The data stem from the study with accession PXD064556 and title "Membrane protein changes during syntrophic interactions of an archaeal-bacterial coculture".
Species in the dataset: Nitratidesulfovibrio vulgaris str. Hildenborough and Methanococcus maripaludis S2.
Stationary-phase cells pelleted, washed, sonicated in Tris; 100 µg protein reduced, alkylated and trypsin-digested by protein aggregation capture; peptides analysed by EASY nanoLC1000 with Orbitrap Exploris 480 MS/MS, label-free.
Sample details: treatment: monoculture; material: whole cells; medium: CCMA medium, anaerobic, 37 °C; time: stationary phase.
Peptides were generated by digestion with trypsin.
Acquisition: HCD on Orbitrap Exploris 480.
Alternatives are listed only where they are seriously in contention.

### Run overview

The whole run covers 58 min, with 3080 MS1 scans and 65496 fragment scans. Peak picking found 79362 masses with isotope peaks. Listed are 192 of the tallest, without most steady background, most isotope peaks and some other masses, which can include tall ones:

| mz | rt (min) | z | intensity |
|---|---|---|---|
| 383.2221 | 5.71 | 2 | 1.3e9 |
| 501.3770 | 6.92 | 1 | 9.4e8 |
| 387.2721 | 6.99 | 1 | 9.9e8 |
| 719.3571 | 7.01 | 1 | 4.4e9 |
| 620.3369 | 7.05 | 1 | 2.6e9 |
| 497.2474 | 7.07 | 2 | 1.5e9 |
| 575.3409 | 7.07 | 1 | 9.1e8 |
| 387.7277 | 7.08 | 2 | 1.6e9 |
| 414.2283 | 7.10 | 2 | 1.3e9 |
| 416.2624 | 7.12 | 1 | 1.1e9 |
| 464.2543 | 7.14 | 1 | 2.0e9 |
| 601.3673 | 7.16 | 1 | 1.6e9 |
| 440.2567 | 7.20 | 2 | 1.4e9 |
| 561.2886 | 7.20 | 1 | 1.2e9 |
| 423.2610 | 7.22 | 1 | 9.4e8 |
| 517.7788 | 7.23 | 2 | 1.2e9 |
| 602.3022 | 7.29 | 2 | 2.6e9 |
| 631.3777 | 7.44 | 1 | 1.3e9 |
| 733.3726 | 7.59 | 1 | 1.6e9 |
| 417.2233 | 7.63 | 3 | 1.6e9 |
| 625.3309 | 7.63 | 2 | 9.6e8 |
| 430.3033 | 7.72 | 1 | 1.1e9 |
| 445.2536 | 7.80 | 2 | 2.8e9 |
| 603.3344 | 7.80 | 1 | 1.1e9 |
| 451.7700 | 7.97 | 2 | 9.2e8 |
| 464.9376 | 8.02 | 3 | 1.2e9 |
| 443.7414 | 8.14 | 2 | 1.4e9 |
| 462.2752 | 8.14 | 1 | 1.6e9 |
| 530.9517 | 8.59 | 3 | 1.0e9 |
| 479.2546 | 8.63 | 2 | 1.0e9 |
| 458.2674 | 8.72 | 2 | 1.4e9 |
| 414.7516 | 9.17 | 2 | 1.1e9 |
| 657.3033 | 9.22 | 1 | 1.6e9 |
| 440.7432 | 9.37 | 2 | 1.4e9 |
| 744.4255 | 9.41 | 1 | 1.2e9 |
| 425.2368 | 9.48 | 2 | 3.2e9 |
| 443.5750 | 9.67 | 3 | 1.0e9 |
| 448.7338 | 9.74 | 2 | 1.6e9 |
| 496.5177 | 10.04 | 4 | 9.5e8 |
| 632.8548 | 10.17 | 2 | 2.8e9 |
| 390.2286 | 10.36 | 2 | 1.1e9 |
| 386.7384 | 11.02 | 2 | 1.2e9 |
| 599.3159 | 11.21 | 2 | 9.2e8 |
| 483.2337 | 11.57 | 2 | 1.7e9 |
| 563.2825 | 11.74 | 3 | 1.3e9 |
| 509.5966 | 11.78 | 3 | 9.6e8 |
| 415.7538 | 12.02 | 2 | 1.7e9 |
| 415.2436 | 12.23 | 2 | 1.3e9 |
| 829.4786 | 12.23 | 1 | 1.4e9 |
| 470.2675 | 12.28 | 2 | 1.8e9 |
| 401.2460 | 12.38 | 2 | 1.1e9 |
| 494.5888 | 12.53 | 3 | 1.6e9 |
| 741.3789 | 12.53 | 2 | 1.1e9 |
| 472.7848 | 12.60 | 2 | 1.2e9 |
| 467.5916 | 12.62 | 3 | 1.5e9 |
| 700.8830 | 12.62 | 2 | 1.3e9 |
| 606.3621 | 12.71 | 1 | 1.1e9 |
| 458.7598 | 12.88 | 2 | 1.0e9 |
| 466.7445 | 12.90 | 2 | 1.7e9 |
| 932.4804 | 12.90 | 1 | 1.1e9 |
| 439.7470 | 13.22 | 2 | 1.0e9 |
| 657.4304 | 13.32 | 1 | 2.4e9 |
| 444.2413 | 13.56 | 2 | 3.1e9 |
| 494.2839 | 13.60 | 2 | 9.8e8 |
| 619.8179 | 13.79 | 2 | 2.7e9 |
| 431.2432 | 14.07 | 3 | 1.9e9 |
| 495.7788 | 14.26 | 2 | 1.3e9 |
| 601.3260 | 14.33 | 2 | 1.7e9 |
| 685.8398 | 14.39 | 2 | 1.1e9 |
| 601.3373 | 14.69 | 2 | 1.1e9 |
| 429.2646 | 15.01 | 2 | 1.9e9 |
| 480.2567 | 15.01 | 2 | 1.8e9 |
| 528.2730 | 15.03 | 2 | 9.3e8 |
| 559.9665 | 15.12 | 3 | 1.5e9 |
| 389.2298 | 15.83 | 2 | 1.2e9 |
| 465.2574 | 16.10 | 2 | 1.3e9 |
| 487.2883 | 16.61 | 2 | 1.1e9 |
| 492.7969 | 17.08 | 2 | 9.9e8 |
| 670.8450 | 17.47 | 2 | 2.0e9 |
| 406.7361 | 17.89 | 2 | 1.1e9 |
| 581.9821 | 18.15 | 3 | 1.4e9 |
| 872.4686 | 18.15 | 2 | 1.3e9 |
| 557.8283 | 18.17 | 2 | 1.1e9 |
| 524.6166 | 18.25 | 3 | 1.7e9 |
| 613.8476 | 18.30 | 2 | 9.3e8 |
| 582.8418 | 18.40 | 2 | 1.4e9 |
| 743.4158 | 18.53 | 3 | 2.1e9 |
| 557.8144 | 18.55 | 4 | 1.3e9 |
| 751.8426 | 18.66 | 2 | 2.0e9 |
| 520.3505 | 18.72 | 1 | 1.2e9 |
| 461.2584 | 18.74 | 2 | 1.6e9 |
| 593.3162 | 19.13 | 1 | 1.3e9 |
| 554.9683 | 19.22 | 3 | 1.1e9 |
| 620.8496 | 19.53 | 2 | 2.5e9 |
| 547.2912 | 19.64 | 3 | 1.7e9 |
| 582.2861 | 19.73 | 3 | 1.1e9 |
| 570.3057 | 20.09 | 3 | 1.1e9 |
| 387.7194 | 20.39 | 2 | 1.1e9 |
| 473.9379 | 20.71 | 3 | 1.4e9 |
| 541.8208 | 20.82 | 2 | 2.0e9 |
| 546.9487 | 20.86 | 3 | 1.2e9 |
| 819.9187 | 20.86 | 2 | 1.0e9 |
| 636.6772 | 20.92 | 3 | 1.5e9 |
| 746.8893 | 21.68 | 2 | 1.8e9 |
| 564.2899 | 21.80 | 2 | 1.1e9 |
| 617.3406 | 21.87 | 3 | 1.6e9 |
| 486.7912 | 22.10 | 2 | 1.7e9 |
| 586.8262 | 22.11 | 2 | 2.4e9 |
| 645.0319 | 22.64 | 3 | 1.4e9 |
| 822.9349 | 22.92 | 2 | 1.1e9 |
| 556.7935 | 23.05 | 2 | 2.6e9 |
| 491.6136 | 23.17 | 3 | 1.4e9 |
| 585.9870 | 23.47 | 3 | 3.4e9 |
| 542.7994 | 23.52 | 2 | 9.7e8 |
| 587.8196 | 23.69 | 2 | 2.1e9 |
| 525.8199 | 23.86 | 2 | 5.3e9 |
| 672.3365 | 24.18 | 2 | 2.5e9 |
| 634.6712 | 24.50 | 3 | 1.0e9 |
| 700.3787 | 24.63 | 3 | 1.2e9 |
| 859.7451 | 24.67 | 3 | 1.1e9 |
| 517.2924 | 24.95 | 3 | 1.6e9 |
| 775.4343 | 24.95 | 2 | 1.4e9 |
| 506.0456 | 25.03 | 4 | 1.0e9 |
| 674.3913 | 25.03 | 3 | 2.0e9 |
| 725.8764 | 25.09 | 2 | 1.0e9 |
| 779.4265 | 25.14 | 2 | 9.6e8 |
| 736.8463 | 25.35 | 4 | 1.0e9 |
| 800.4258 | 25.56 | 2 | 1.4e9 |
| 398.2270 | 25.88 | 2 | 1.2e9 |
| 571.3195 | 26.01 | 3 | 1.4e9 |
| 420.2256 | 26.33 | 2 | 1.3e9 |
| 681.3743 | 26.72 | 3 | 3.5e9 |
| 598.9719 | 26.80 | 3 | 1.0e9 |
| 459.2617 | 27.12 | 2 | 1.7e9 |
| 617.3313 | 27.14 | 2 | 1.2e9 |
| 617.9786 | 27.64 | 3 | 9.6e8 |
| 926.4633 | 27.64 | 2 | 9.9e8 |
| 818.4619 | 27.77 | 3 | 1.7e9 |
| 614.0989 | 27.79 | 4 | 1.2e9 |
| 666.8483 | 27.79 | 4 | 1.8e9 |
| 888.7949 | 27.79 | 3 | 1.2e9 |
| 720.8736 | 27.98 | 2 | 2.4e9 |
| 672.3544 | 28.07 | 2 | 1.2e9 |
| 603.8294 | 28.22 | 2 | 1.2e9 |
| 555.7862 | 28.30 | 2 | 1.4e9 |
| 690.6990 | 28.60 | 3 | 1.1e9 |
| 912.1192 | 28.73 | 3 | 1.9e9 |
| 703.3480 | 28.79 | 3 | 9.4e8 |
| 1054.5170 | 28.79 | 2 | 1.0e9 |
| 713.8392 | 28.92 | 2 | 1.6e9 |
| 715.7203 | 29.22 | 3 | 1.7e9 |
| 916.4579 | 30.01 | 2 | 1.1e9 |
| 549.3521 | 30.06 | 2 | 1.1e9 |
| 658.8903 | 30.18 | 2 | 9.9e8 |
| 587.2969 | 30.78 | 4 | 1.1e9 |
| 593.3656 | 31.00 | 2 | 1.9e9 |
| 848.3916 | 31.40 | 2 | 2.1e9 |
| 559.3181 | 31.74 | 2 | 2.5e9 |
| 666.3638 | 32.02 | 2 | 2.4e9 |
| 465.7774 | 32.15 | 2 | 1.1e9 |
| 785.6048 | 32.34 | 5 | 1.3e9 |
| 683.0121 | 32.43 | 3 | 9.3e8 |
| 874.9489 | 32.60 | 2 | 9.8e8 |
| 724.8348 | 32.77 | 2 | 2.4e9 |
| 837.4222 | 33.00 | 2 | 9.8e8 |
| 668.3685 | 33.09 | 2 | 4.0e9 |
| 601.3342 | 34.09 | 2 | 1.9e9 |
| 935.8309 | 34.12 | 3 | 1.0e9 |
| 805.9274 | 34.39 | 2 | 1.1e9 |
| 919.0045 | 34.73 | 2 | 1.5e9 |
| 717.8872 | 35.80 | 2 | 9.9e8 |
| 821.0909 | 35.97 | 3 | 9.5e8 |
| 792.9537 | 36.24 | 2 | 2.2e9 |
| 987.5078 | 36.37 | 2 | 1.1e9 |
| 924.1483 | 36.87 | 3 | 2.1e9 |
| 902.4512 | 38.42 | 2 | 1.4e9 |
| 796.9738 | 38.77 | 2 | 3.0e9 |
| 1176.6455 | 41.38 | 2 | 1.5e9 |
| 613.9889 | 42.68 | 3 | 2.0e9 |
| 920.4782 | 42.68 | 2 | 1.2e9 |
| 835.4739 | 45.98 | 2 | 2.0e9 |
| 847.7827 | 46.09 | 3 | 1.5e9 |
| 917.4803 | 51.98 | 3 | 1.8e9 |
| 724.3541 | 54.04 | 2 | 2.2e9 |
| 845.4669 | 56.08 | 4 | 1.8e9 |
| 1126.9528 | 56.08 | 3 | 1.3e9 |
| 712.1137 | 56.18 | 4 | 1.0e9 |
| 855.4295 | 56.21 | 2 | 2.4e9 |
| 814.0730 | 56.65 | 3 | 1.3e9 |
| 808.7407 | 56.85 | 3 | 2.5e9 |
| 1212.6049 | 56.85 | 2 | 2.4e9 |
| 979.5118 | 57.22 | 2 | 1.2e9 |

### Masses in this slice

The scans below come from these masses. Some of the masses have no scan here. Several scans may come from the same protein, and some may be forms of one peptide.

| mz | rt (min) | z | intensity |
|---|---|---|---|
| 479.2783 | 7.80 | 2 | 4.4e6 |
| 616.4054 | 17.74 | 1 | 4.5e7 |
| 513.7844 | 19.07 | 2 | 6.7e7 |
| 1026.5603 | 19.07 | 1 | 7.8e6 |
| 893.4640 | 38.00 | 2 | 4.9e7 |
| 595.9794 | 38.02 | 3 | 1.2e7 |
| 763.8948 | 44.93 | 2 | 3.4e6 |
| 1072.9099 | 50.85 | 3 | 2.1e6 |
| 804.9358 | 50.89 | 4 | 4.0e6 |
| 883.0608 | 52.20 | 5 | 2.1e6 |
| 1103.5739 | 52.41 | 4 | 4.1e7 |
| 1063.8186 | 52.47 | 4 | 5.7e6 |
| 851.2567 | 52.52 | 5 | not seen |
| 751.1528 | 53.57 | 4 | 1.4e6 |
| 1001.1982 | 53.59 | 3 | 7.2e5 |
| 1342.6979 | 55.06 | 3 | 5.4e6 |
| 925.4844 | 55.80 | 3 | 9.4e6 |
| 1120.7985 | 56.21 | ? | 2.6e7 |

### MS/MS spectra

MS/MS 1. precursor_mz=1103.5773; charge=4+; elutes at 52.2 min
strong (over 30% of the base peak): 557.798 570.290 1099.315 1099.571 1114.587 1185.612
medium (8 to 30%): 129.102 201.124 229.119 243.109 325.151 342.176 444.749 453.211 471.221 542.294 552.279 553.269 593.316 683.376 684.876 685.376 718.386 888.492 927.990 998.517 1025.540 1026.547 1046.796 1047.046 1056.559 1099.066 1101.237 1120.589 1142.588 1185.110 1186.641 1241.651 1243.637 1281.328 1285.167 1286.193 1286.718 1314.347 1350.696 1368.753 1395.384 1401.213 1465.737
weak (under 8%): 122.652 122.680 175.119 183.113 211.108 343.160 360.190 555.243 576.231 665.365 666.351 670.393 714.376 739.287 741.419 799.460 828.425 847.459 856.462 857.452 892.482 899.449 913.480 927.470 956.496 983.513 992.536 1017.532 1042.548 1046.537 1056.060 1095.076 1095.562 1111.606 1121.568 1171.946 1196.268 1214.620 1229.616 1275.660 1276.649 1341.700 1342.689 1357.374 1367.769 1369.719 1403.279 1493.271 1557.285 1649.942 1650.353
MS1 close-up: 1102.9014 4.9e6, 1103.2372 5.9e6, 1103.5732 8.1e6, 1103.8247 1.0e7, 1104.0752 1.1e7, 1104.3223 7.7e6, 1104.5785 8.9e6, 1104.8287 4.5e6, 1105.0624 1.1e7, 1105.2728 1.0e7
Candidate: EVNQVISEVLKEIETMSLEEQQAKLDELAPEGLGQKTER - low; alternatively EVNQVISEVLKEIETMSLEEQQAKLDEIAPEGLGQKTER - low
The I/L forms fit the peaks equally well.
From: Glutamate--tRNA ligase (gltX, Q6LYI0)
Ion assignments (top candidate): [(175.119, "y1"), (201.124, "a2"), (211.108, "b2-H2O"), (229.119, "b2"), (243.109, "int NQ"), (325.151, "b3-H2O"), (342.176, "int VNQ"), (343.160, "b3"), (444.749, "y8 2+"), (453.211, "b4-H2O"), (471.221, "b4"), (542.294, "a5"), (552.279, "b5-H2O"), (553.269, "b5-NH3"), (557.798, "y10 2+"), (570.290, "b5"), (593.316, "y11 2+"), (665.365, "b6-H2O"), (666.351, "b6-NH3"), (683.376, "b6"), (684.876, "b12 2+"), (685.376, "b12 2+ 13C"), (714.376, "y13 2+"), (718.386, "y6"), (741.419, "b13 2+"), (828.425, "y15 2+"), (847.459, "b15-H2O 2+"), (856.462, "b15 2+"), (888.492, "y8"), (892.482, "y16 2+"), (899.449, "b8"), (913.480, "b16-NH3 2+"), (927.990, "y17 2+"), (956.496, "b17-H2O 2+"), (983.513, "y18-NH3 2+"), (998.517, "b9"), (1017.532, "y9"), (1046.537, "y37 4+"), (1046.796, "y37 4+ 13C"), (1047.046, "y19-H2O 2+"), (1056.060, "y19 2+"), (1056.559, "y19 2+ 13C"), (1099.066, "prec-H2O 4+"), (1099.315, "prec-NH3 4+"), (1099.571, "prec-NH3 4+ 13C"), (1111.606, "b10"), (1114.587, "y10"), (1120.589, "y20 2+"), (1142.588, "b20-NH3 2+"), (1185.110, "y21 2+"), (1185.612, "y11"), (1214.620, "y32 3+"), (1241.651, "y22 2+"), (1243.637, "y33 3+"), (1276.649, "y23-NH3 2+"), (1281.328, "y34 3+"), (1285.167, "y23 2+"), (1314.347, "y35 3+"), (1341.700, "y24-H2O 2+"), (1350.696, "y24 2+"), (1368.753, "b12"), (1369.719, "b24-H2O 2+"), (1401.213, "y25 2+"), (1465.737, "y26 2+"), (1557.285, "b27 2+")]

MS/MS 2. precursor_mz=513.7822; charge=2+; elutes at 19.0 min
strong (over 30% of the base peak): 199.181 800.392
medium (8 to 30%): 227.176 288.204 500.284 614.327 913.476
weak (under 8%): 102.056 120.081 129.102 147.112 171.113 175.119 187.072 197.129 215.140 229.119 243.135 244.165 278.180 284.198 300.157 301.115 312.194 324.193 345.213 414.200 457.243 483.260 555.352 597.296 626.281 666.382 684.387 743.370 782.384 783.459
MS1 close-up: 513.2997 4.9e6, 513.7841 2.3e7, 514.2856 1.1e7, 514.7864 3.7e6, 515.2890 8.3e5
Candidate: ILGENPDLR - very high
From: Glutamate--tRNA ligase (gltX, Q6LYI0)
Ion assignments: [(102.056, "immonium E"), (171.113, "int LG"), (175.119, "y1"), (187.072, "int GE"), (199.181, "a2"), (227.176, "b2"), (229.119, "int DL"), (284.198, "b3"), (288.204, "y2"), (300.157, "int LGE"), (301.115, "int GEN"), (414.200, "int LGEN"), (457.243, "y8 2+"), (483.260, "y4-NH3"), (500.284, "y4"), (597.296, "y5-NH3"), (614.327, "y5"), (743.370, "y6"), (782.384, "y7-H2O"), (800.392, "y7"), (913.476, "y8")]

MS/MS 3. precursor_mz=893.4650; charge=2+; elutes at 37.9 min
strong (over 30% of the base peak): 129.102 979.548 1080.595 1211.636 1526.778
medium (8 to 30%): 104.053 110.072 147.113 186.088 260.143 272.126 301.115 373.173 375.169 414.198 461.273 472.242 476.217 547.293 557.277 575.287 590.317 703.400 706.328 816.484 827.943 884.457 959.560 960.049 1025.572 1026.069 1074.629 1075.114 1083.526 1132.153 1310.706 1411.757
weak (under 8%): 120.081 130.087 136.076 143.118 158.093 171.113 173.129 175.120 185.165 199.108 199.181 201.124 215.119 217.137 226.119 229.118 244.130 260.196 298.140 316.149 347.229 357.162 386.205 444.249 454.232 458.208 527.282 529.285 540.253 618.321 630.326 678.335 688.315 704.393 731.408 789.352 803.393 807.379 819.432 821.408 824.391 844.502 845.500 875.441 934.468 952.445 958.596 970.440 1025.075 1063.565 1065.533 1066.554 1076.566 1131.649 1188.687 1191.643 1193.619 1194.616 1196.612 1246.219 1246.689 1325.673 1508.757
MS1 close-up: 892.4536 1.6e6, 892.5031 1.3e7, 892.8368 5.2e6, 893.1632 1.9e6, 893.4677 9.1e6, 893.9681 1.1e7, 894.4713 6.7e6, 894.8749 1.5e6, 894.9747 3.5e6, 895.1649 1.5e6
Candidate: MKDTVMTYLLENSIK - very high
From: Glutamate--tRNA ligase (gltX, Q6LYI0)
Ion assignments: [(104.053, "immonium M"), (129.102, "y1-H2O"), (130.087, "y1-NH3"), (136.076, "immonium Y"), (147.113, "y1"), (173.129, "int TV-CO"), (201.124, "int TV"), (244.130, "int KD"), (260.143, "b2"), (260.196, "y2"), (298.140, "int DTV-H2O"), (316.149, "int DTV"), (347.229, "y3"), (357.162, "b3-H2O"), (375.169, "b3"), (444.249, "y4-NH3"), (458.208, "b4-H2O"), (461.273, "y4"), (476.217, "b4"), (547.293, "a5"), (557.277, "b5-H2O"), (575.287, "b5"), (590.317, "y5"), (678.335, "a6"), (688.315, "b6-H2O"), (703.400, "y6"), (706.328, "b6"), (807.379, "b7"), (816.484, "y7"), (819.432, "y14-NH3 2+"), (827.943, "y14 2+"), (884.457, "prec-H2O 2+"), (970.440, "b8"), (979.548, "y8"), (1063.565, "y9-NH3"), (1080.595, "y9"), (1083.526, "b9"), (1193.619, "y10-H2O"), (1194.616, "y10-NH3"), (1196.612, "b10"), (1211.636, "y10"), (1310.706, "y11"), (1411.757, "y12"), (1508.757, "y13-H2O"), (1526.778, "y13")]

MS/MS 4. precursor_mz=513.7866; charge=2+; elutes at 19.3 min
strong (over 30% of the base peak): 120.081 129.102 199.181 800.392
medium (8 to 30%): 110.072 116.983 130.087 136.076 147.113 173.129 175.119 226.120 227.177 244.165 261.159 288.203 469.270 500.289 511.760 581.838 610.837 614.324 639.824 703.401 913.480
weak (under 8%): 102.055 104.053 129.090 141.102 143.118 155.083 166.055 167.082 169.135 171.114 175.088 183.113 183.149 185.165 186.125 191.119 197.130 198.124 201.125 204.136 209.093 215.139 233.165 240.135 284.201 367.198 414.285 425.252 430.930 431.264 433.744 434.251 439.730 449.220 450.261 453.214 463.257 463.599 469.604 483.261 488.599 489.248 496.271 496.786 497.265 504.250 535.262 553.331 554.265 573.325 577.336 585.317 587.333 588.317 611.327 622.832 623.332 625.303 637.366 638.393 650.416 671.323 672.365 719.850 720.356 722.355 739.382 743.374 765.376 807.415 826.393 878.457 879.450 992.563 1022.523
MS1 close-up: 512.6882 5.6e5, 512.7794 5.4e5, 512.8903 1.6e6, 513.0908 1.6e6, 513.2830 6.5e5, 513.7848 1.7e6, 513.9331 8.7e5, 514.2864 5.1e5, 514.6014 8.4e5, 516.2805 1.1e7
The same precursor as scan 2 and at about the same time. The peaks in common include that scan's b3, y1, y2, y4, y5, y6, y7 and y8.
Candidate: ILGENPDLR - very high
From: Glutamate--tRNA ligase (gltX, Q6LYI0)
Ion assignments: [(102.055, "immonium E"), (175.119, "y1"), (199.181, "a2"), (227.177, "b2"), (284.201, "b3"), (288.203, "y2"), (483.261, "y4-NH3"), (500.289, "y4"), (614.324, "y5"), (722.355, "b7-NH3"), (739.382, "b7"), (743.374, "y6"), (800.392, "y7"), (913.480, "y8")]

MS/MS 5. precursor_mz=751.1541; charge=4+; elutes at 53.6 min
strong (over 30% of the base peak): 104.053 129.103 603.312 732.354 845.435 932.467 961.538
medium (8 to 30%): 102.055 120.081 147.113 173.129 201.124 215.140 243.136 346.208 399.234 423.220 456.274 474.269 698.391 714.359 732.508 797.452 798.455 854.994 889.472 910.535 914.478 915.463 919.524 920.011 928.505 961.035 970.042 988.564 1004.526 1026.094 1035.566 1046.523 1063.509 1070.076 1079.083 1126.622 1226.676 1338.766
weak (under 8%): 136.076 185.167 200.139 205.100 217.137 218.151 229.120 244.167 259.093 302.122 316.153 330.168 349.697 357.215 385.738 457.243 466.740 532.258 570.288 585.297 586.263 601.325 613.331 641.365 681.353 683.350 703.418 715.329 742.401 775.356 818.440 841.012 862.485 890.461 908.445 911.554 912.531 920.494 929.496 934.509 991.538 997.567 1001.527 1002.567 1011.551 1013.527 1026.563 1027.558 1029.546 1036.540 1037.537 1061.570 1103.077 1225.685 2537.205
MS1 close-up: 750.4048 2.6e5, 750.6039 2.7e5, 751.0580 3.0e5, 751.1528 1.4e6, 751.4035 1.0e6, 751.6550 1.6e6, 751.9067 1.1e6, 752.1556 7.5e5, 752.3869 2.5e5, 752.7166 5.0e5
Candidate: VKEVNQVISEVLKEIETMSLEEQQAK - very high
From: Glutamate--tRNA ligase (gltX, Q6LYI0)
Ion assignments: [(102.055, "immonium E"), (104.053, "immonium M"), (129.103, "y1-H2O"), (147.113, "y1"), (200.139, "y2-H2O"), (201.124, "y2-NH3"), (215.140, "int EI-CO"), (218.151, "y2"), (229.120, "y4-NH3 2+"), (243.136, "int EI"), (259.093, "int EE"), (316.153, "int SEV"), (330.168, "int ISE"), (346.208, "y3"), (349.697, "b6 2+"), (357.215, "b3"), (399.234, "b7 2+"), (423.220, "y7 2+"), (456.274, "b4"), (457.243, "y4-NH3"), (466.740, "y8 2+"), (474.269, "y4"), (532.258, "y9 2+"), (585.297, "y5-H2O"), (603.312, "y5"), (681.353, "b6-NH3"), (698.391, "b6"), (715.329, "y6-NH3"), (732.354, "y6"), (797.452, "b7"), (798.455, "b14 2+"), (845.435, "y7"), (854.994, "b15 2+"), (910.535, "b8"), (919.524, "b16 2+"), (929.496, "y16-H2O 2+"), (932.467, "y8"), (961.035, "b17-H2O 2+"), (961.538, "b17-NH3 2+"), (970.042, "b17 2+"), (997.567, "b9"), (1026.563, "b18-H2O 2+"), (1035.566, "b18 2+"), (1037.537, "y18-H2O 2+"), (1046.523, "y18 2+"), (1063.509, "y9"), (1070.076, "b19-H2O 2+"), (1079.083, "b19 2+"), (1103.077, "y19 2+"), (1126.622, "b10"), (1225.685, "b11"), (1338.766, "b12")]

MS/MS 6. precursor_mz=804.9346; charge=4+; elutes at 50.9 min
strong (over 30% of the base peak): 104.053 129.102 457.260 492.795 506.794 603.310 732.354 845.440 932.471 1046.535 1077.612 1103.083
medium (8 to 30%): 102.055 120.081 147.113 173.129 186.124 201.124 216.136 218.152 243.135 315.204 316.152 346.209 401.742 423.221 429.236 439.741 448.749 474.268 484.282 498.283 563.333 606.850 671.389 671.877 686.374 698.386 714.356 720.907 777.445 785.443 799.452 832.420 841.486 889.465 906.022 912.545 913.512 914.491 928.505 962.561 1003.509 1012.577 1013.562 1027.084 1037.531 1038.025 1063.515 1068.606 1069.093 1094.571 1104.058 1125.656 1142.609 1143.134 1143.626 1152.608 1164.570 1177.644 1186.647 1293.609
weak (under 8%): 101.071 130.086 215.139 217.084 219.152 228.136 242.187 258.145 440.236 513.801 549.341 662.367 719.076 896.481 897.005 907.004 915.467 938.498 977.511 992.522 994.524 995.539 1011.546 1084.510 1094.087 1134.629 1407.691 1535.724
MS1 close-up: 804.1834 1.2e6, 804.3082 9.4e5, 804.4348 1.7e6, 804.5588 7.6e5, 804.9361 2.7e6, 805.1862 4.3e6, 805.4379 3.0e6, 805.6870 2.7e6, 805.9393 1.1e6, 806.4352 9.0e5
Against scan 5, the neutral mass is about 215.12 Da heavier. The peaks in common include scan 5's y5, y6, y7, y7 2+, y8, y9, y18 2+ and y19 2+. Moved by the same mass, divided by the ion's charge: scan 5's b6 to 913.512 (b8 here), b6 2+ to 457.260 (b8 2+ here), b7 to 1012.577 (b9 here), b7 2+ to 506.794 (b9 2+ here), b8 to 1125.656 (b10 here).
Candidate: SKVKEVNQVISEVLKEIETMSLEEQQAK - very high
From: Glutamate--tRNA ligase (gltX, Q6LYI0)
Ion assignments: [(101.071, "immonium Q"), (102.055, "immonium E"), (104.053, "immonium M"), (129.102, "y1-H2O"), (130.086, "y1-NH3"), (147.113, "y1"), (201.124, "y2-NH3"), (215.139, "int EI-CO"), (216.136, "b2"), (217.084, "int SE"), (218.152, "y2"), (228.136, "int QV"), (242.187, "int LK"), (243.135, "int EI"), (258.145, "int KE"), (315.204, "b3"), (316.152, "int SEV"), (346.209, "y3"), (423.221, "y7 2+"), (429.236, "int VISE"), (448.749, "b8-NH3 2+"), (457.260, "b8 2+"), (474.268, "y4"), (498.283, "b9-NH3 2+"), (506.794, "b9 2+"), (563.333, "b10 2+"), (603.310, "y5"), (606.850, "b11 2+"), (662.367, "b12-H2O 2+"), (714.356, "y6-H2O"), (720.907, "b13 2+"), (732.354, "y6"), (777.445, "b14 2+"), (785.443, "b7"), (832.420, "y14 2+"), (841.486, "b15 2+"), (845.440, "y7"), (896.481, "b8-NH3"), (897.005, "b16-H2O 2+"), (906.022, "b16 2+"), (913.512, "b8"), (932.471, "y8"), (938.498, "y16 2+"), (962.561, "b17 2+"), (995.539, "b9-NH3"), (1012.577, "b9"), (1027.084, "b18 2+"), (1037.531, "y18-H2O 2+"), (1038.025, "y18-NH3 2+"), (1046.535, "y18 2+"), (1063.515, "y9"), (1068.606, "b19-H2O 2+"), (1069.093, "b19-NH3 2+"), (1077.612, "b19 2+"), (1094.571, "y19-NH3 2+"), (1103.083, "y19 2+"), (1125.656, "b10"), (1134.629, "b20-NH3 2+"), (1143.134, "b20 2+"), (1143.626, "b20 2+ 13C"), (1152.608, "y20 2+"), (1164.570, "y10"), (1177.644, "b21-H2O 2+"), (1186.647, "b21 2+"), (1293.609, "y11"), (1535.724, "y13")]

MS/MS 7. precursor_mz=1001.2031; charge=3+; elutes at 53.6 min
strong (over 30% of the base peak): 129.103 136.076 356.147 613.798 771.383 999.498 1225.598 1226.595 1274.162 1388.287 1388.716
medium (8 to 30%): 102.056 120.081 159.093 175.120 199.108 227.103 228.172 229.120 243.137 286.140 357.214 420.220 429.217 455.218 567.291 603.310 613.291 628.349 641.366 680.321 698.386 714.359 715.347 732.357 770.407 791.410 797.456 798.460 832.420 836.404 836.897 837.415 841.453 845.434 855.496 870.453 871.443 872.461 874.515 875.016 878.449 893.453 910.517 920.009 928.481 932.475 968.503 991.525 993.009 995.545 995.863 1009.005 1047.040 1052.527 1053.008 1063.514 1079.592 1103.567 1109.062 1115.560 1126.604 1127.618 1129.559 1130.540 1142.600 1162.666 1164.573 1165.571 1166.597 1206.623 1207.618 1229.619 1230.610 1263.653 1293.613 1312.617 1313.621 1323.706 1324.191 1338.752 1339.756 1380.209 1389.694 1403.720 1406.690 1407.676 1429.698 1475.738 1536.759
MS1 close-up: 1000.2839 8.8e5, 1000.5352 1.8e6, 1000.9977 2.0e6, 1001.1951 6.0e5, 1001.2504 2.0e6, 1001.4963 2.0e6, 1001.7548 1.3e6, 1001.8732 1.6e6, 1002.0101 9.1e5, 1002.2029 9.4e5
The same neutral mass as scan 5, at another charge and at about the same time. Shared peaks include scan 5's b10, b12, b14 2+, y5, y6, y7, y8 and y9.
Candidate: VKEVNQVISEVLKEIETMSLEEQQAK - very high
From: Glutamate--tRNA ligase (gltX, Q6LYI0)
Ion assignments: [(102.056, "immonium E"), (129.103, "y1-H2O"), (228.172, "b2"), (357.214, "b3"), (603.310, "y5"), (698.386, "b6"), (732.357, "y6"), (797.456, "b7"), (798.460, "b14 2+"), (832.420, "y14 2+"), (845.434, "y7"), (910.517, "b16-H2O 2+"), (932.475, "y8"), (1063.514, "y9"), (1126.604, "b10"), (1164.573, "y10"), (1165.571, "y10 13C"), (1207.618, "y21-H2O 2+"), (1293.613, "y11"), (1338.752, "b12"), (1339.756, "b12 13C"), (1406.690, "y12")]

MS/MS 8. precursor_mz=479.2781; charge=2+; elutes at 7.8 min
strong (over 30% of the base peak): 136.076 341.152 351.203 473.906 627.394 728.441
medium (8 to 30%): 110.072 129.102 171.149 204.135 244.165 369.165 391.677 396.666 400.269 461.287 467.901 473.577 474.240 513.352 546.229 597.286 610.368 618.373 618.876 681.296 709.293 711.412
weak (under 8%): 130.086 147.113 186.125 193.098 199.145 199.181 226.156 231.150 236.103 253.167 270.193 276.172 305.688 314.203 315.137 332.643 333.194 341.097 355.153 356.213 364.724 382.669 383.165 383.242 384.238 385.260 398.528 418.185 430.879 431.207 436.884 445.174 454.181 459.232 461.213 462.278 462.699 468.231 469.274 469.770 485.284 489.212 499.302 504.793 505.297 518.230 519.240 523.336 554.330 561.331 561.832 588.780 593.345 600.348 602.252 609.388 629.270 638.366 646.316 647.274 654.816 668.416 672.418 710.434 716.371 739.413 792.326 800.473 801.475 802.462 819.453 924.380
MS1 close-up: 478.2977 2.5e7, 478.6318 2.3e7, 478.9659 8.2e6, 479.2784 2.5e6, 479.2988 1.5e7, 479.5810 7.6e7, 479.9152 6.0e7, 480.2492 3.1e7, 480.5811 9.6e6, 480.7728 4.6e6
Candidate: FKGK[Acetyl]PNPK - very low
From: Glutamate--tRNA ligase (gltX, Q6LYI0), if the peptide is right
Ion assignments: [(129.102, "y1-H2O"), (130.086, "y1-NH3"), (147.113, "y1"), (226.156, "y2-H2O"), (244.165, "y2"), (276.172, "b2"), (333.194, "b3"), (485.284, "b4-H2O"), (600.348, "b5")]

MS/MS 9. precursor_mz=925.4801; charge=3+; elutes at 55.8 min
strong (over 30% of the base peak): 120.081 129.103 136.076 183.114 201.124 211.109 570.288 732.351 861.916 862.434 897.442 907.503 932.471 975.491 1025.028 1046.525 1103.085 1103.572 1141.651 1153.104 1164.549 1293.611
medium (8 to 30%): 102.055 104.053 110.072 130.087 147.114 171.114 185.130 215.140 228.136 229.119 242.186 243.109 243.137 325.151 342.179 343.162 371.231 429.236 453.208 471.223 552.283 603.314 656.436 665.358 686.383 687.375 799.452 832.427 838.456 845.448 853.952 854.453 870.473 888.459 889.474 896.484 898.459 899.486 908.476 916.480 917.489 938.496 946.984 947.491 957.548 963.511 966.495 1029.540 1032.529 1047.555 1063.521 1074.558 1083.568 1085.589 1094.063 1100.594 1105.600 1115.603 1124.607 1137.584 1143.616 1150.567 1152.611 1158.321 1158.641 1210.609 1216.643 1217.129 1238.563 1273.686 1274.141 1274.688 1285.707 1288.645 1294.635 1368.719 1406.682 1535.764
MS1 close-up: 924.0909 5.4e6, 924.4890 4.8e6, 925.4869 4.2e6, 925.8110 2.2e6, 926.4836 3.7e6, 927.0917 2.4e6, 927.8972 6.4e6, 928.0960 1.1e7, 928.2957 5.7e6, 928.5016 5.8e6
Against scan 5, this peptide measures about 227.17 Da lighter. The peaks in common include scan 5's y1, y5, y6, y7, y8, y9, y18 2+ and y19 2+. Moved by the same mass: that scan's b6 to 471.223 (b4 here), b7 to 570.288 (b5 here).
Candidate: EVNQVISEVLKEIETMSLEEQQAK - very high
From: Glutamate--tRNA ligase (gltX, Q6LYI0)
Ion assignments: [(102.055, "a1"), (104.053, "immonium M"), (129.103, "y1-H2O"), (130.087, "y1-NH3"), (147.114, "y1"), (201.124, "a2"), (211.109, "b2-H2O"), (229.119, "b2"), (325.151, "b3-H2O"), (342.179, "int VNQ"), (343.162, "b3"), (371.231, "int LKE"), (429.236, "int VISE"), (453.208, "b4-H2O"), (471.223, "b4"), (552.283, "b5-H2O"), (570.288, "b5"), (603.314, "y5"), (665.358, "b6-H2O"), (732.351, "y6"), (832.427, "y14 2+"), (845.448, "y7"), (932.471, "y8"), (938.496, "y16 2+"), (1046.525, "y18 2+"), (1063.521, "y9"), (1094.063, "y19-H2O 2+"), (1103.085, "y19 2+"), (1143.616, "y20-H2O 2+"), (1152.611, "y20 2+"), (1153.104, "y20 2+ 13C"), (1164.549, "y10"), (1216.643, "y21 2+"), (1273.686, "y22 2+"), (1293.611, "y11"), (1368.719, "b12"), (1406.682, "y12"), (1535.764, "y13")]

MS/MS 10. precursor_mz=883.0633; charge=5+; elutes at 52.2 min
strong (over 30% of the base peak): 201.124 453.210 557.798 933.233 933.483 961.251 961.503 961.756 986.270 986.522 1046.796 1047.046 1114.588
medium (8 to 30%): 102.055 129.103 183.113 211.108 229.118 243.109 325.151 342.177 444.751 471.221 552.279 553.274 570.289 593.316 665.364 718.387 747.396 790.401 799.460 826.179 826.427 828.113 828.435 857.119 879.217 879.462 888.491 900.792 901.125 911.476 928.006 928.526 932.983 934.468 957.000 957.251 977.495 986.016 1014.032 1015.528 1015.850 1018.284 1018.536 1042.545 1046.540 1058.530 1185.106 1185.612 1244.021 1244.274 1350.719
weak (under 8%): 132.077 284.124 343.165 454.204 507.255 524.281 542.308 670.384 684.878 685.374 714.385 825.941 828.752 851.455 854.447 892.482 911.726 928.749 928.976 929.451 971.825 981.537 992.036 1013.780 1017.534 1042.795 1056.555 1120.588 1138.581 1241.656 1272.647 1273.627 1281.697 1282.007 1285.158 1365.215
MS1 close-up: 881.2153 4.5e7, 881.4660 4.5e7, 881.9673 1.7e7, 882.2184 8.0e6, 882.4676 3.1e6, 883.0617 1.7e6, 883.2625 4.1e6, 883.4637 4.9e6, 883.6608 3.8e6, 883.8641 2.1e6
Candidate: EVNQVISEVLKEIETMSLEEQQAKLDELAPEGLGQKTER - low; alternatively EVNQVISEVLKEIETMSLEEQQAKLDEIAPEGLGQKTER - low
The I/L forms fit the peaks equally well.
From: Glutamate--tRNA ligase (gltX, Q6LYI0)
Ion assignments (top candidate): [(102.055, "a1"), (201.124, "a2"), (211.108, "b2-H2O"), (229.118, "b2"), (243.109, "int NQ"), (284.124, "int PEG"), (325.151, "b3-H2O"), (342.177, "int VNQ"), (343.165, "b3"), (444.751, "y8 2+"), (453.210, "b4-H2O"), (471.221, "b4"), (552.279, "b5-H2O"), (557.798, "y10 2+"), (570.289, "b5"), (593.316, "y11 2+"), (665.364, "b6-H2O"), (684.878, "b12 2+"), (685.374, "b12 2+ 13C"), (714.385, "y13 2+"), (718.387, "y6"), (747.396, "y20 3+"), (790.401, "y21 3+"), (828.113, "y22 3+"), (828.435, "y15 2+"), (857.119, "y23 3+"), (879.462, "prec-H2O 5+"), (888.491, "y8"), (892.482, "y16 2+"), (900.792, "y24 3+"), (901.125, "y24 3+ 13C"), (928.006, "y17 2+"), (934.468, "y25 3+"), (957.000, "b17-NH3 2+"), (977.495, "y26 3+"), (992.036, "y18 2+"), (1017.534, "y9"), (1047.046, "y19-H2O 2+"), (1114.588, "y10"), (1120.588, "y20 2+"), (1138.581, "y30 3+"), (1185.106, "y21 2+"), (1185.612, "y11"), (1241.656, "y22 2+"), (1281.697, "y12-NH3"), (1285.158, "y23 2+"), (1350.719, "b12-H2O")]

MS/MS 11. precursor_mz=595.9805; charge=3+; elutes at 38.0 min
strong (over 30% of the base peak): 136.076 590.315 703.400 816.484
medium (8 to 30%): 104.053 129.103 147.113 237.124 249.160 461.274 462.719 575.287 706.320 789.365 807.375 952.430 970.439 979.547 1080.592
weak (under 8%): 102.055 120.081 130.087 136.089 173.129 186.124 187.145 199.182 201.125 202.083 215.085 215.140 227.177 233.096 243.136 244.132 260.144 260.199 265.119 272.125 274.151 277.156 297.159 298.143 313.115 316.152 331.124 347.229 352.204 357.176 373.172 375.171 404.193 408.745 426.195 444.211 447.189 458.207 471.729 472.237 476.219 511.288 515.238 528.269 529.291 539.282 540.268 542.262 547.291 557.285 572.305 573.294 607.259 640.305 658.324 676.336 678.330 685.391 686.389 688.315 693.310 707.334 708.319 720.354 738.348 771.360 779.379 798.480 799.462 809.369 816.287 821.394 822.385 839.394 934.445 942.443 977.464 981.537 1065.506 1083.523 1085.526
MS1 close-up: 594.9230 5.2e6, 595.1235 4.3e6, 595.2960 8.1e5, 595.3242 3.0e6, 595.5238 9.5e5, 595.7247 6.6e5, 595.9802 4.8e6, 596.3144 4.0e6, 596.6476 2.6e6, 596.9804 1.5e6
The same neutral mass as scan 3, in a different charge state and at about the same time. Recurring here: scan 3's y2, y3, y4, y5, y6, y7, y8 and y9.
Candidate: MKDTVMTYLLENSIK - very high
From: Glutamate--tRNA ligase (gltX, Q6LYI0)
Ion assignments: [(102.055, "immonium E"), (104.053, "immonium M"), (129.103, "y1-H2O"), (130.087, "y1-NH3"), (136.076, "immonium Y"), (147.113, "y1"), (173.129, "int TV-CO"), (199.182, "int LL-CO"), (201.125, "int TV"), (202.083, "int NS"), (215.085, "int MT-H2O"), (215.140, "int LE-CO"), (227.177, "int LL"), (233.096, "int MT"), (237.124, "int TY-CO"), (243.136, "int LE"), (244.132, "int KD"), (249.160, "int YL-CO"), (260.144, "b2"), (260.199, "y2"), (265.119, "int TY"), (277.156, "int YL"), (298.143, "int DTV-H2O"), (313.115, "int ENS-H2O"), (316.152, "int DTV"), (331.124, "int ENS"), (347.229, "y3"), (352.204, "y6 2+"), (357.176, "int LEN"), (375.171, "b3"), (404.193, "b7 2+"), (408.745, "y7 2+"), (444.211, "int LENS"), (447.189, "int DTVM"), (458.207, "b4-H2O"), (461.274, "y4"), (476.219, "b4"), (542.262, "b9 2+"), (547.291, "a5"), (572.305, "y5-H2O"), (573.294, "y5-NH3"), (575.287, "b5"), (590.315, "y5"), (685.391, "y6-H2O"), (688.315, "b6-H2O"), (703.400, "y6"), (720.354, "b12 2+"), (779.379, "a7"), (789.365, "b7-H2O"), (798.480, "y7-H2O"), (799.462, "y7-NH3"), (807.375, "b7"), (816.484, "y7"), (942.443, "a8"), (952.430, "b8-H2O"), (970.439, "b8"), (979.547, "y8"), (1065.506, "b9-H2O"), (1080.592, "y9"), (1083.523, "b9")]

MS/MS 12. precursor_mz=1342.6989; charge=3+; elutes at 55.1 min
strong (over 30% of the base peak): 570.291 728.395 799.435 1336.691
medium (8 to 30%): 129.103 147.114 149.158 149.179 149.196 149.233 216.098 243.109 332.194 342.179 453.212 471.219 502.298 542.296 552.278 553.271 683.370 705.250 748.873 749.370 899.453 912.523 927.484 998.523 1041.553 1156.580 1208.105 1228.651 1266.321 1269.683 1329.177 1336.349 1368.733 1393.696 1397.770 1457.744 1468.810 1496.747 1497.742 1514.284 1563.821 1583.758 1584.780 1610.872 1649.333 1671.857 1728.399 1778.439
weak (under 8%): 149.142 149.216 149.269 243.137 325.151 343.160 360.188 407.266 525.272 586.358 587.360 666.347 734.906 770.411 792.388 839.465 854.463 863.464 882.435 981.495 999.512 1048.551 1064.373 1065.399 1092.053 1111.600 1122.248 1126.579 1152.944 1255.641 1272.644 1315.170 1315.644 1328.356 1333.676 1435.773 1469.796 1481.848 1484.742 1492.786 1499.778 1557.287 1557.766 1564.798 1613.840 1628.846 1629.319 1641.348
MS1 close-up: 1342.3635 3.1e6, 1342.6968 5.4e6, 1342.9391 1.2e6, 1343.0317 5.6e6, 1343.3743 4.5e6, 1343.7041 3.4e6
Candidate: EVNQVISEVLKEIETMSLEEQQAKLDELAPEGLGQK picked at isotope +1 - low; alternatively EVNQVISEVLKEIETMSLEEQQAKLDEIAPEGLGQK picked at isotope +1 - low
The I/L forms fit the peaks equally well.
From: Glutamate--tRNA ligase (gltX, Q6LYI0)
Ion assignments (top candidate): [(129.103, "y1-H2O"), (147.114, "y1"), (243.109, "int NQ"), (243.137, "y5-NH3 2+"), (325.151, "b3-H2O"), (332.194, "y3"), (342.179, "int VNQ"), (343.160, "b3"), (453.212, "b4-H2O"), (471.219, "b4"), (502.298, "y5"), (542.296, "a5"), (552.278, "b5-H2O"), (553.271, "b5-NH3"), (570.291, "b5"), (666.347, "b6-NH3"), (683.370, "b6"), (728.395, "y7"), (734.906, "y14 2+"), (770.411, "b7"), (799.435, "y8"), (854.463, "y16-NH3 2+"), (882.435, "b8-NH3"), (899.453, "b8"), (912.523, "y9"), (927.484, "y17 2+"), (981.495, "b9-NH3"), (998.523, "b9"), (1041.553, "y10"), (1048.551, "y19 2+"), (1092.053, "y20 2+"), (1111.600, "b10"), (1156.580, "y11"), (1208.105, "y22 2+"), (1266.321, "y34 3+"), (1269.683, "y12"), (1272.644, "y23 2+"), (1329.177, "y24 2+"), (1336.349, "prec-H2O 3+"), (1336.691, "prec-NH3 3+"), (1368.733, "b12"), (1393.696, "y25 2+"), (1397.770, "y13"), (1457.744, "y26 2+"), (1468.810, "y14"), (1481.848, "b13"), (1492.786, "b26 2+"), (1514.284, "y27 2+"), (1557.287, "b27 2+"), (1563.821, "y28 2+"), (1610.872, "b14"), (1613.840, "b28 2+"), (1649.333, "b29 2+"), (1671.857, "y30 2+"), (1728.399, "y31 2+")]

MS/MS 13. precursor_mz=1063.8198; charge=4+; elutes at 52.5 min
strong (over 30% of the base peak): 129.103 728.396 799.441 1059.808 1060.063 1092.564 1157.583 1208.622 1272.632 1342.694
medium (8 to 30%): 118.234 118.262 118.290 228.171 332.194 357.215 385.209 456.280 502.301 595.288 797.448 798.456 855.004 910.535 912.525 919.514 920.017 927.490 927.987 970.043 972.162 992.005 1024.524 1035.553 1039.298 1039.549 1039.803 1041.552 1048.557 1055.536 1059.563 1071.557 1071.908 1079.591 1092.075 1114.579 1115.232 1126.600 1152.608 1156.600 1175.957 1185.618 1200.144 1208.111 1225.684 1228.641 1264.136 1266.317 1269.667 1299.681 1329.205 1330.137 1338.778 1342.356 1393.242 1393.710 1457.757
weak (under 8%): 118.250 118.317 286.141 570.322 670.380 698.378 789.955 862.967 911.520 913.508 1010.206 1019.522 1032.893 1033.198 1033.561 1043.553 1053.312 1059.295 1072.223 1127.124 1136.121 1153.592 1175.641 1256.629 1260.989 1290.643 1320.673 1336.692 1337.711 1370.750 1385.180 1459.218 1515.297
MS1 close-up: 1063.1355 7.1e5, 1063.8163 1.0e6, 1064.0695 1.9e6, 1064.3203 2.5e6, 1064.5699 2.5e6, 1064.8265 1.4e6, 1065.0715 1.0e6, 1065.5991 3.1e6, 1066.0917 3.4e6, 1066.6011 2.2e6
Candidate: VKEVNQVISEVLKEIETMSLEEQQAKLDELAPEGLGQK - low; alternatively VKEVNQVISEVLKEIETMSLEEQQAKLDEIAPEGLGQK - low
The I/L forms fit the peaks equally well.
From: Glutamate--tRNA ligase (gltX, Q6LYI0)
Ion assignments (top candidate): [(129.103, "y1-H2O"), (228.171, "b2"), (332.194, "y3"), (357.215, "b3"), (456.280, "b4"), (502.301, "y5"), (570.322, "b5"), (698.378, "b6"), (728.396, "y7"), (789.955, "b14-NH3 2+"), (797.448, "b7"), (798.456, "b14 2+"), (799.441, "y8"), (855.004, "b15 2+"), (862.967, "y16 2+"), (910.535, "b8"), (912.525, "y9"), (919.514, "b16 2+"), (920.017, "b16 2+ 13C"), (927.490, "y17 2+"), (927.987, "y17 2+ 13C"), (970.043, "b17 2+"), (972.162, "y26 3+"), (992.005, "y18 2+"), (1024.524, "y10-NH3"), (1032.893, "b27 3+"), (1035.553, "b18 2+"), (1039.549, "y19-H2O 2+"), (1041.552, "y10"), (1048.557, "y19 2+"), (1059.295, "prec-H2O 4+"), (1059.563, "prec-NH3 4+"), (1059.808, "prec-NH3 4+ 13C"), (1060.063, "prec-NH3 4+ 13C2"), (1092.075, "y20 2+"), (1126.600, "b10"), (1127.124, "b20-NH3 2+"), (1152.608, "y31 3+"), (1156.600, "y11"), (1157.583, "y21 2+"), (1175.641, "b31 3+"), (1185.618, "y32 3+"), (1200.144, "b21 2+"), (1208.111, "y22 2+"), (1208.622, "y22 2+ 13C"), (1225.684, "b11"), (1264.136, "y23-NH3 2+"), (1266.317, "y34 3+"), (1269.667, "y12"), (1272.632, "y23 2+"), (1320.673, "y24-NH3 2+"), (1338.778, "b12"), (1342.356, "y36 3+"), (1342.694, "y36 3+ 13C"), (1385.180, "y25-NH3 2+"), (1393.710, "y25 2+"), (1457.757, "y26 2+")]

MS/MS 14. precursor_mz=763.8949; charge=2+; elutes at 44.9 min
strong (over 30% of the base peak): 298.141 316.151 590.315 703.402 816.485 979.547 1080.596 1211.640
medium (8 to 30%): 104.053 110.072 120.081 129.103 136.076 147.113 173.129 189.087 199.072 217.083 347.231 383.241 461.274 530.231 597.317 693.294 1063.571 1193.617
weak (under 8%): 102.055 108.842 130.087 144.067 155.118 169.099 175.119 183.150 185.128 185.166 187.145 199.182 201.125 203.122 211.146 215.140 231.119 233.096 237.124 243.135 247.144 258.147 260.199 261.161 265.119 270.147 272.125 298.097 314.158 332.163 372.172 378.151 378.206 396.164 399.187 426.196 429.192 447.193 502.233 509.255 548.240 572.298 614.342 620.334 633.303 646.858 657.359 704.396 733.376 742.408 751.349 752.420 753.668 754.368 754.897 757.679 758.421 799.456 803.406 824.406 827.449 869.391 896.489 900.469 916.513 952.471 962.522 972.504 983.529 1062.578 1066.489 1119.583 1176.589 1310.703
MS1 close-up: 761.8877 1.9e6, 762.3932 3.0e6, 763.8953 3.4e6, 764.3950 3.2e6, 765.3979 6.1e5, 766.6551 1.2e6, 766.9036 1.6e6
Against scan 3, this peptide measures about 259.14 Da lighter. Shared peaks include that scan's y4, y5, y6, y7, y8, y9, y10 and y11. Shifted by that mass: scan 3's b4 to 217.083 (b2 here), b5 to 316.151 (b3 here), b6 to 447.193 (b4 here), b7 to 548.240 (b5 here).
Candidate: DTVMTYLLENSIK - very high
From: Glutamate--tRNA ligase (gltX, Q6LYI0)
Ion assignments: [(102.055, "immonium E"), (104.053, "immonium M"), (129.103, "y1-H2O"), (130.087, "y1-NH3"), (136.076, "immonium Y"), (147.113, "y1"), (173.129, "int TV-CO"), (189.087, "a2"), (199.072, "b2-H2O"), (201.125, "int TV"), (203.122, "int VM-CO"), (215.140, "int LE-CO"), (217.083, "b2"), (231.119, "int VM"), (233.096, "int MT"), (237.124, "int TY-CO"), (243.135, "int LE"), (260.199, "y2"), (265.119, "int TY"), (298.141, "b3-H2O"), (316.151, "b3"), (332.163, "int TVM"), (347.231, "y3"), (378.206, "int TYL"), (447.193, "b4"), (461.274, "y4"), (530.231, "b5-H2O"), (548.240, "b5"), (590.315, "y5"), (597.317, "y10-H2O 2+"), (646.858, "y11-H2O 2+"), (693.294, "b6-H2O"), (703.402, "y6"), (754.897, "prec-H2O 2+"), (799.456, "y7-NH3"), (816.485, "y7"), (962.522, "y8-NH3"), (979.547, "y8"), (1062.578, "y9-H2O"), (1063.571, "y9-NH3"), (1080.596, "y9"), (1193.617, "y10-H2O"), (1211.640, "y10"), (1310.703, "y11")]

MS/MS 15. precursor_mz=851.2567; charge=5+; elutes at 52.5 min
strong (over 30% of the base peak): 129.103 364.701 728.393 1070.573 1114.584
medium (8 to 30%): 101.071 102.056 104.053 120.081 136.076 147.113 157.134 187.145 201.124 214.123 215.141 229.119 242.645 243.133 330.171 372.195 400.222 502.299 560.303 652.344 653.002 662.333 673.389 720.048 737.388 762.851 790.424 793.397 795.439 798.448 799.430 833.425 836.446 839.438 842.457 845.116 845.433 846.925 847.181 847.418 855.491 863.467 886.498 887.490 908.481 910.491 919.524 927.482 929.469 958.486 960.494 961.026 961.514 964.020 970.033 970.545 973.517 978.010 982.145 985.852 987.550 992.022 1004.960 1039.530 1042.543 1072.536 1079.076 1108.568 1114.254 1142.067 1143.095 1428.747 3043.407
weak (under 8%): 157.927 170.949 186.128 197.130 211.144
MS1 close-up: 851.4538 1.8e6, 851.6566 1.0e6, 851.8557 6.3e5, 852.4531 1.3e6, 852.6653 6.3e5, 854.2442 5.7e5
Candidate: VKEVNQVISEVLKEIETMSLEEQQAKLDELAPEGLGQK - low; alternatively VKEVNQVISEVLKEIETMSLEEQQAKLDEIAPEGLGQK - low
The I/L forms fit the peaks equally well.
From: Glutamate--tRNA ligase (gltX, Q6LYI0)
Ion assignments (top candidate): [(101.071, "immonium Q"), (102.056, "immonium E"), (104.053, "immonium M"), (129.103, "y1-H2O"), (147.113, "y1"), (211.144, "b2-NH3"), (364.701, "y7 2+"), (400.222, "y8 2+"), (502.299, "y5"), (728.393, "y7"), (790.424, "y15-NH3 2+"), (798.448, "b14 2+"), (799.430, "y8"), (919.524, "b16 2+"), (927.482, "y17 2+"), (929.469, "y25 3+"), (961.026, "b17-H2O 2+"), (961.514, "b17-NH3 2+"), (970.033, "b17 2+"), (992.022, "y18 2+"), (1039.530, "y19-H2O 2+"), (1070.573, "b19-NH3 2+"), (1079.076, "b19 2+"), (1114.254, "b29 3+"), (1114.584, "b29 3+ 13C")]

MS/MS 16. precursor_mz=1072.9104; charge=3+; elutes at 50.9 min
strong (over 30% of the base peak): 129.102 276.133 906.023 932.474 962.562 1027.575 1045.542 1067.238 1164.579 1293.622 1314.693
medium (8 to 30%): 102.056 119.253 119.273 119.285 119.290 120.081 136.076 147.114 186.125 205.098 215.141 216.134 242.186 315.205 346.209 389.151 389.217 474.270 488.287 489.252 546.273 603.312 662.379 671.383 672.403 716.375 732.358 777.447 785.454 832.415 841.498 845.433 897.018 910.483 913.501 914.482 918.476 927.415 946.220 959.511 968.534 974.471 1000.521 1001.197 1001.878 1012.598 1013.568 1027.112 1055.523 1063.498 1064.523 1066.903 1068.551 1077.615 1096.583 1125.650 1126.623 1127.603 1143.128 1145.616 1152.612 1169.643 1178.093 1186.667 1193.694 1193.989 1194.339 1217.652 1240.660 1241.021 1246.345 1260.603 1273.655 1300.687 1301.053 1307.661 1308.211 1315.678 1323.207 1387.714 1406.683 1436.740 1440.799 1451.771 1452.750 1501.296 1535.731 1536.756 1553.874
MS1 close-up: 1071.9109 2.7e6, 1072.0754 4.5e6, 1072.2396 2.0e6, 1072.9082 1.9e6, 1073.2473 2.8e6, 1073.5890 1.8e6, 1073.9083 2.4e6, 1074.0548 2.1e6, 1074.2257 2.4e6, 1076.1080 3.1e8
Same neutral mass as scan 6, in a different charge state and at about the same time. Recurring here: that scan's y7, y8, y9, y10, y11, y13, y14 2+ and y20 2+.
Candidate: SKVKEVNQVISEVLKEIETMSLEEQQAK - very high
From: Glutamate--tRNA ligase (gltX, Q6LYI0)
Ion assignments: [(102.056, "immonium E"), (129.102, "y1-H2O"), (147.114, "y1"), (216.134, "b2"), (242.186, "int LK"), (315.205, "b3"), (346.209, "y3"), (474.270, "y4"), (603.312, "y5"), (662.379, "b12-H2O 2+"), (671.383, "b12 2+"), (732.358, "y6"), (777.447, "b14 2+"), (785.454, "b7"), (832.415, "y14 2+"), (841.498, "b15 2+"), (845.433, "y7"), (897.018, "b16-H2O 2+"), (906.023, "b16 2+"), (913.501, "b8"), (932.474, "y8"), (962.562, "b17 2+"), (1001.197, "y26 3+"), (1012.598, "b9"), (1063.498, "y9"), (1066.903, "prec-H2O 3+"), (1067.238, "prec-NH3 3+"), (1077.615, "b19 2+"), (1125.650, "b10"), (1143.128, "b20 2+"), (1152.612, "y20 2+"), (1164.579, "y10"), (1273.655, "y22 2+"), (1293.622, "y11"), (1314.693, "y23-NH3 2+"), (1323.207, "y23 2+"), (1387.714, "y24 2+"), (1406.683, "y12"), (1440.799, "b13"), (1451.771, "y25 2+"), (1501.296, "y26 2+"), (1535.731, "y13"), (1553.874, "b14")]

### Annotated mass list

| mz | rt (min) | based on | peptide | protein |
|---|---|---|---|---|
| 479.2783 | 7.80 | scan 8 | FKGK[Acetyl]PNPK (only a guess) | gltX, if the peptide is right |
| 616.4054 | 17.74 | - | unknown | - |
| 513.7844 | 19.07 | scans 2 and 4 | ILGENPDLR | gltX |
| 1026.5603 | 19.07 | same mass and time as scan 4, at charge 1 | ILGENPDLR | gltX |
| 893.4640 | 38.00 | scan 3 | MKDTVMTYLLENSIK | gltX |
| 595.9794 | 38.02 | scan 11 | MKDTVMTYLLENSIK | gltX |
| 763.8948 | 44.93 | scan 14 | DTVMTYLLENSIK | gltX |
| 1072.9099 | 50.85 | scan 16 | SKVKEVNQVISEVLKEIETMSLEEQQAK | gltX |
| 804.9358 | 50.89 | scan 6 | SKVKEVNQVISEVLKEIETMSLEEQQAK | gltX |
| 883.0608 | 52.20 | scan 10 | EVNQVISEVLKEIETMSLEEQQAKLDELAPEGLGQKTER (I or L uncertain) | gltX |
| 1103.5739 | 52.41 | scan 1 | EVNQVISEVLKEIETMSLEEQQAKLDELAPEGLGQKTER (I or L uncertain) | gltX |
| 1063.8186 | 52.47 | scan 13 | VKEVNQVISEVLKEIETMSLEEQQAKLDELAPEGLGQK (I or L uncertain) | gltX |
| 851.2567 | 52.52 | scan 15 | VKEVNQVISEVLKEIETMSLEEQQAKLDELAPEGLGQK (I or L uncertain) | gltX |
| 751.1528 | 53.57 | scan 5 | VKEVNQVISEVLKEIETMSLEEQQAK | gltX |
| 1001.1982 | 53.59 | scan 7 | VKEVNQVISEVLKEIETMSLEEQQAK | gltX |
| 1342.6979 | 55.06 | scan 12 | EVNQVISEVLKEIETMSLEEQQAKLDELAPEGLGQK picked at isotope +1 (I or L uncertain) | gltX |
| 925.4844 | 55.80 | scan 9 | EVNQVISEVLKEIETMSLEEQQAK | gltX |
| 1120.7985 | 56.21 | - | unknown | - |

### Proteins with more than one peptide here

- Scans 1, 2, 3, 4, 5, 6, 7, 9, 10, 11, 12, 13, 14, 15 and 16: 9 peptides of Glutamate--tRNA ligase (gltX, Q6LYI0). These scans cover residues 1-15 and 29-80 of its 555 residues. Scan 8 may belong here too.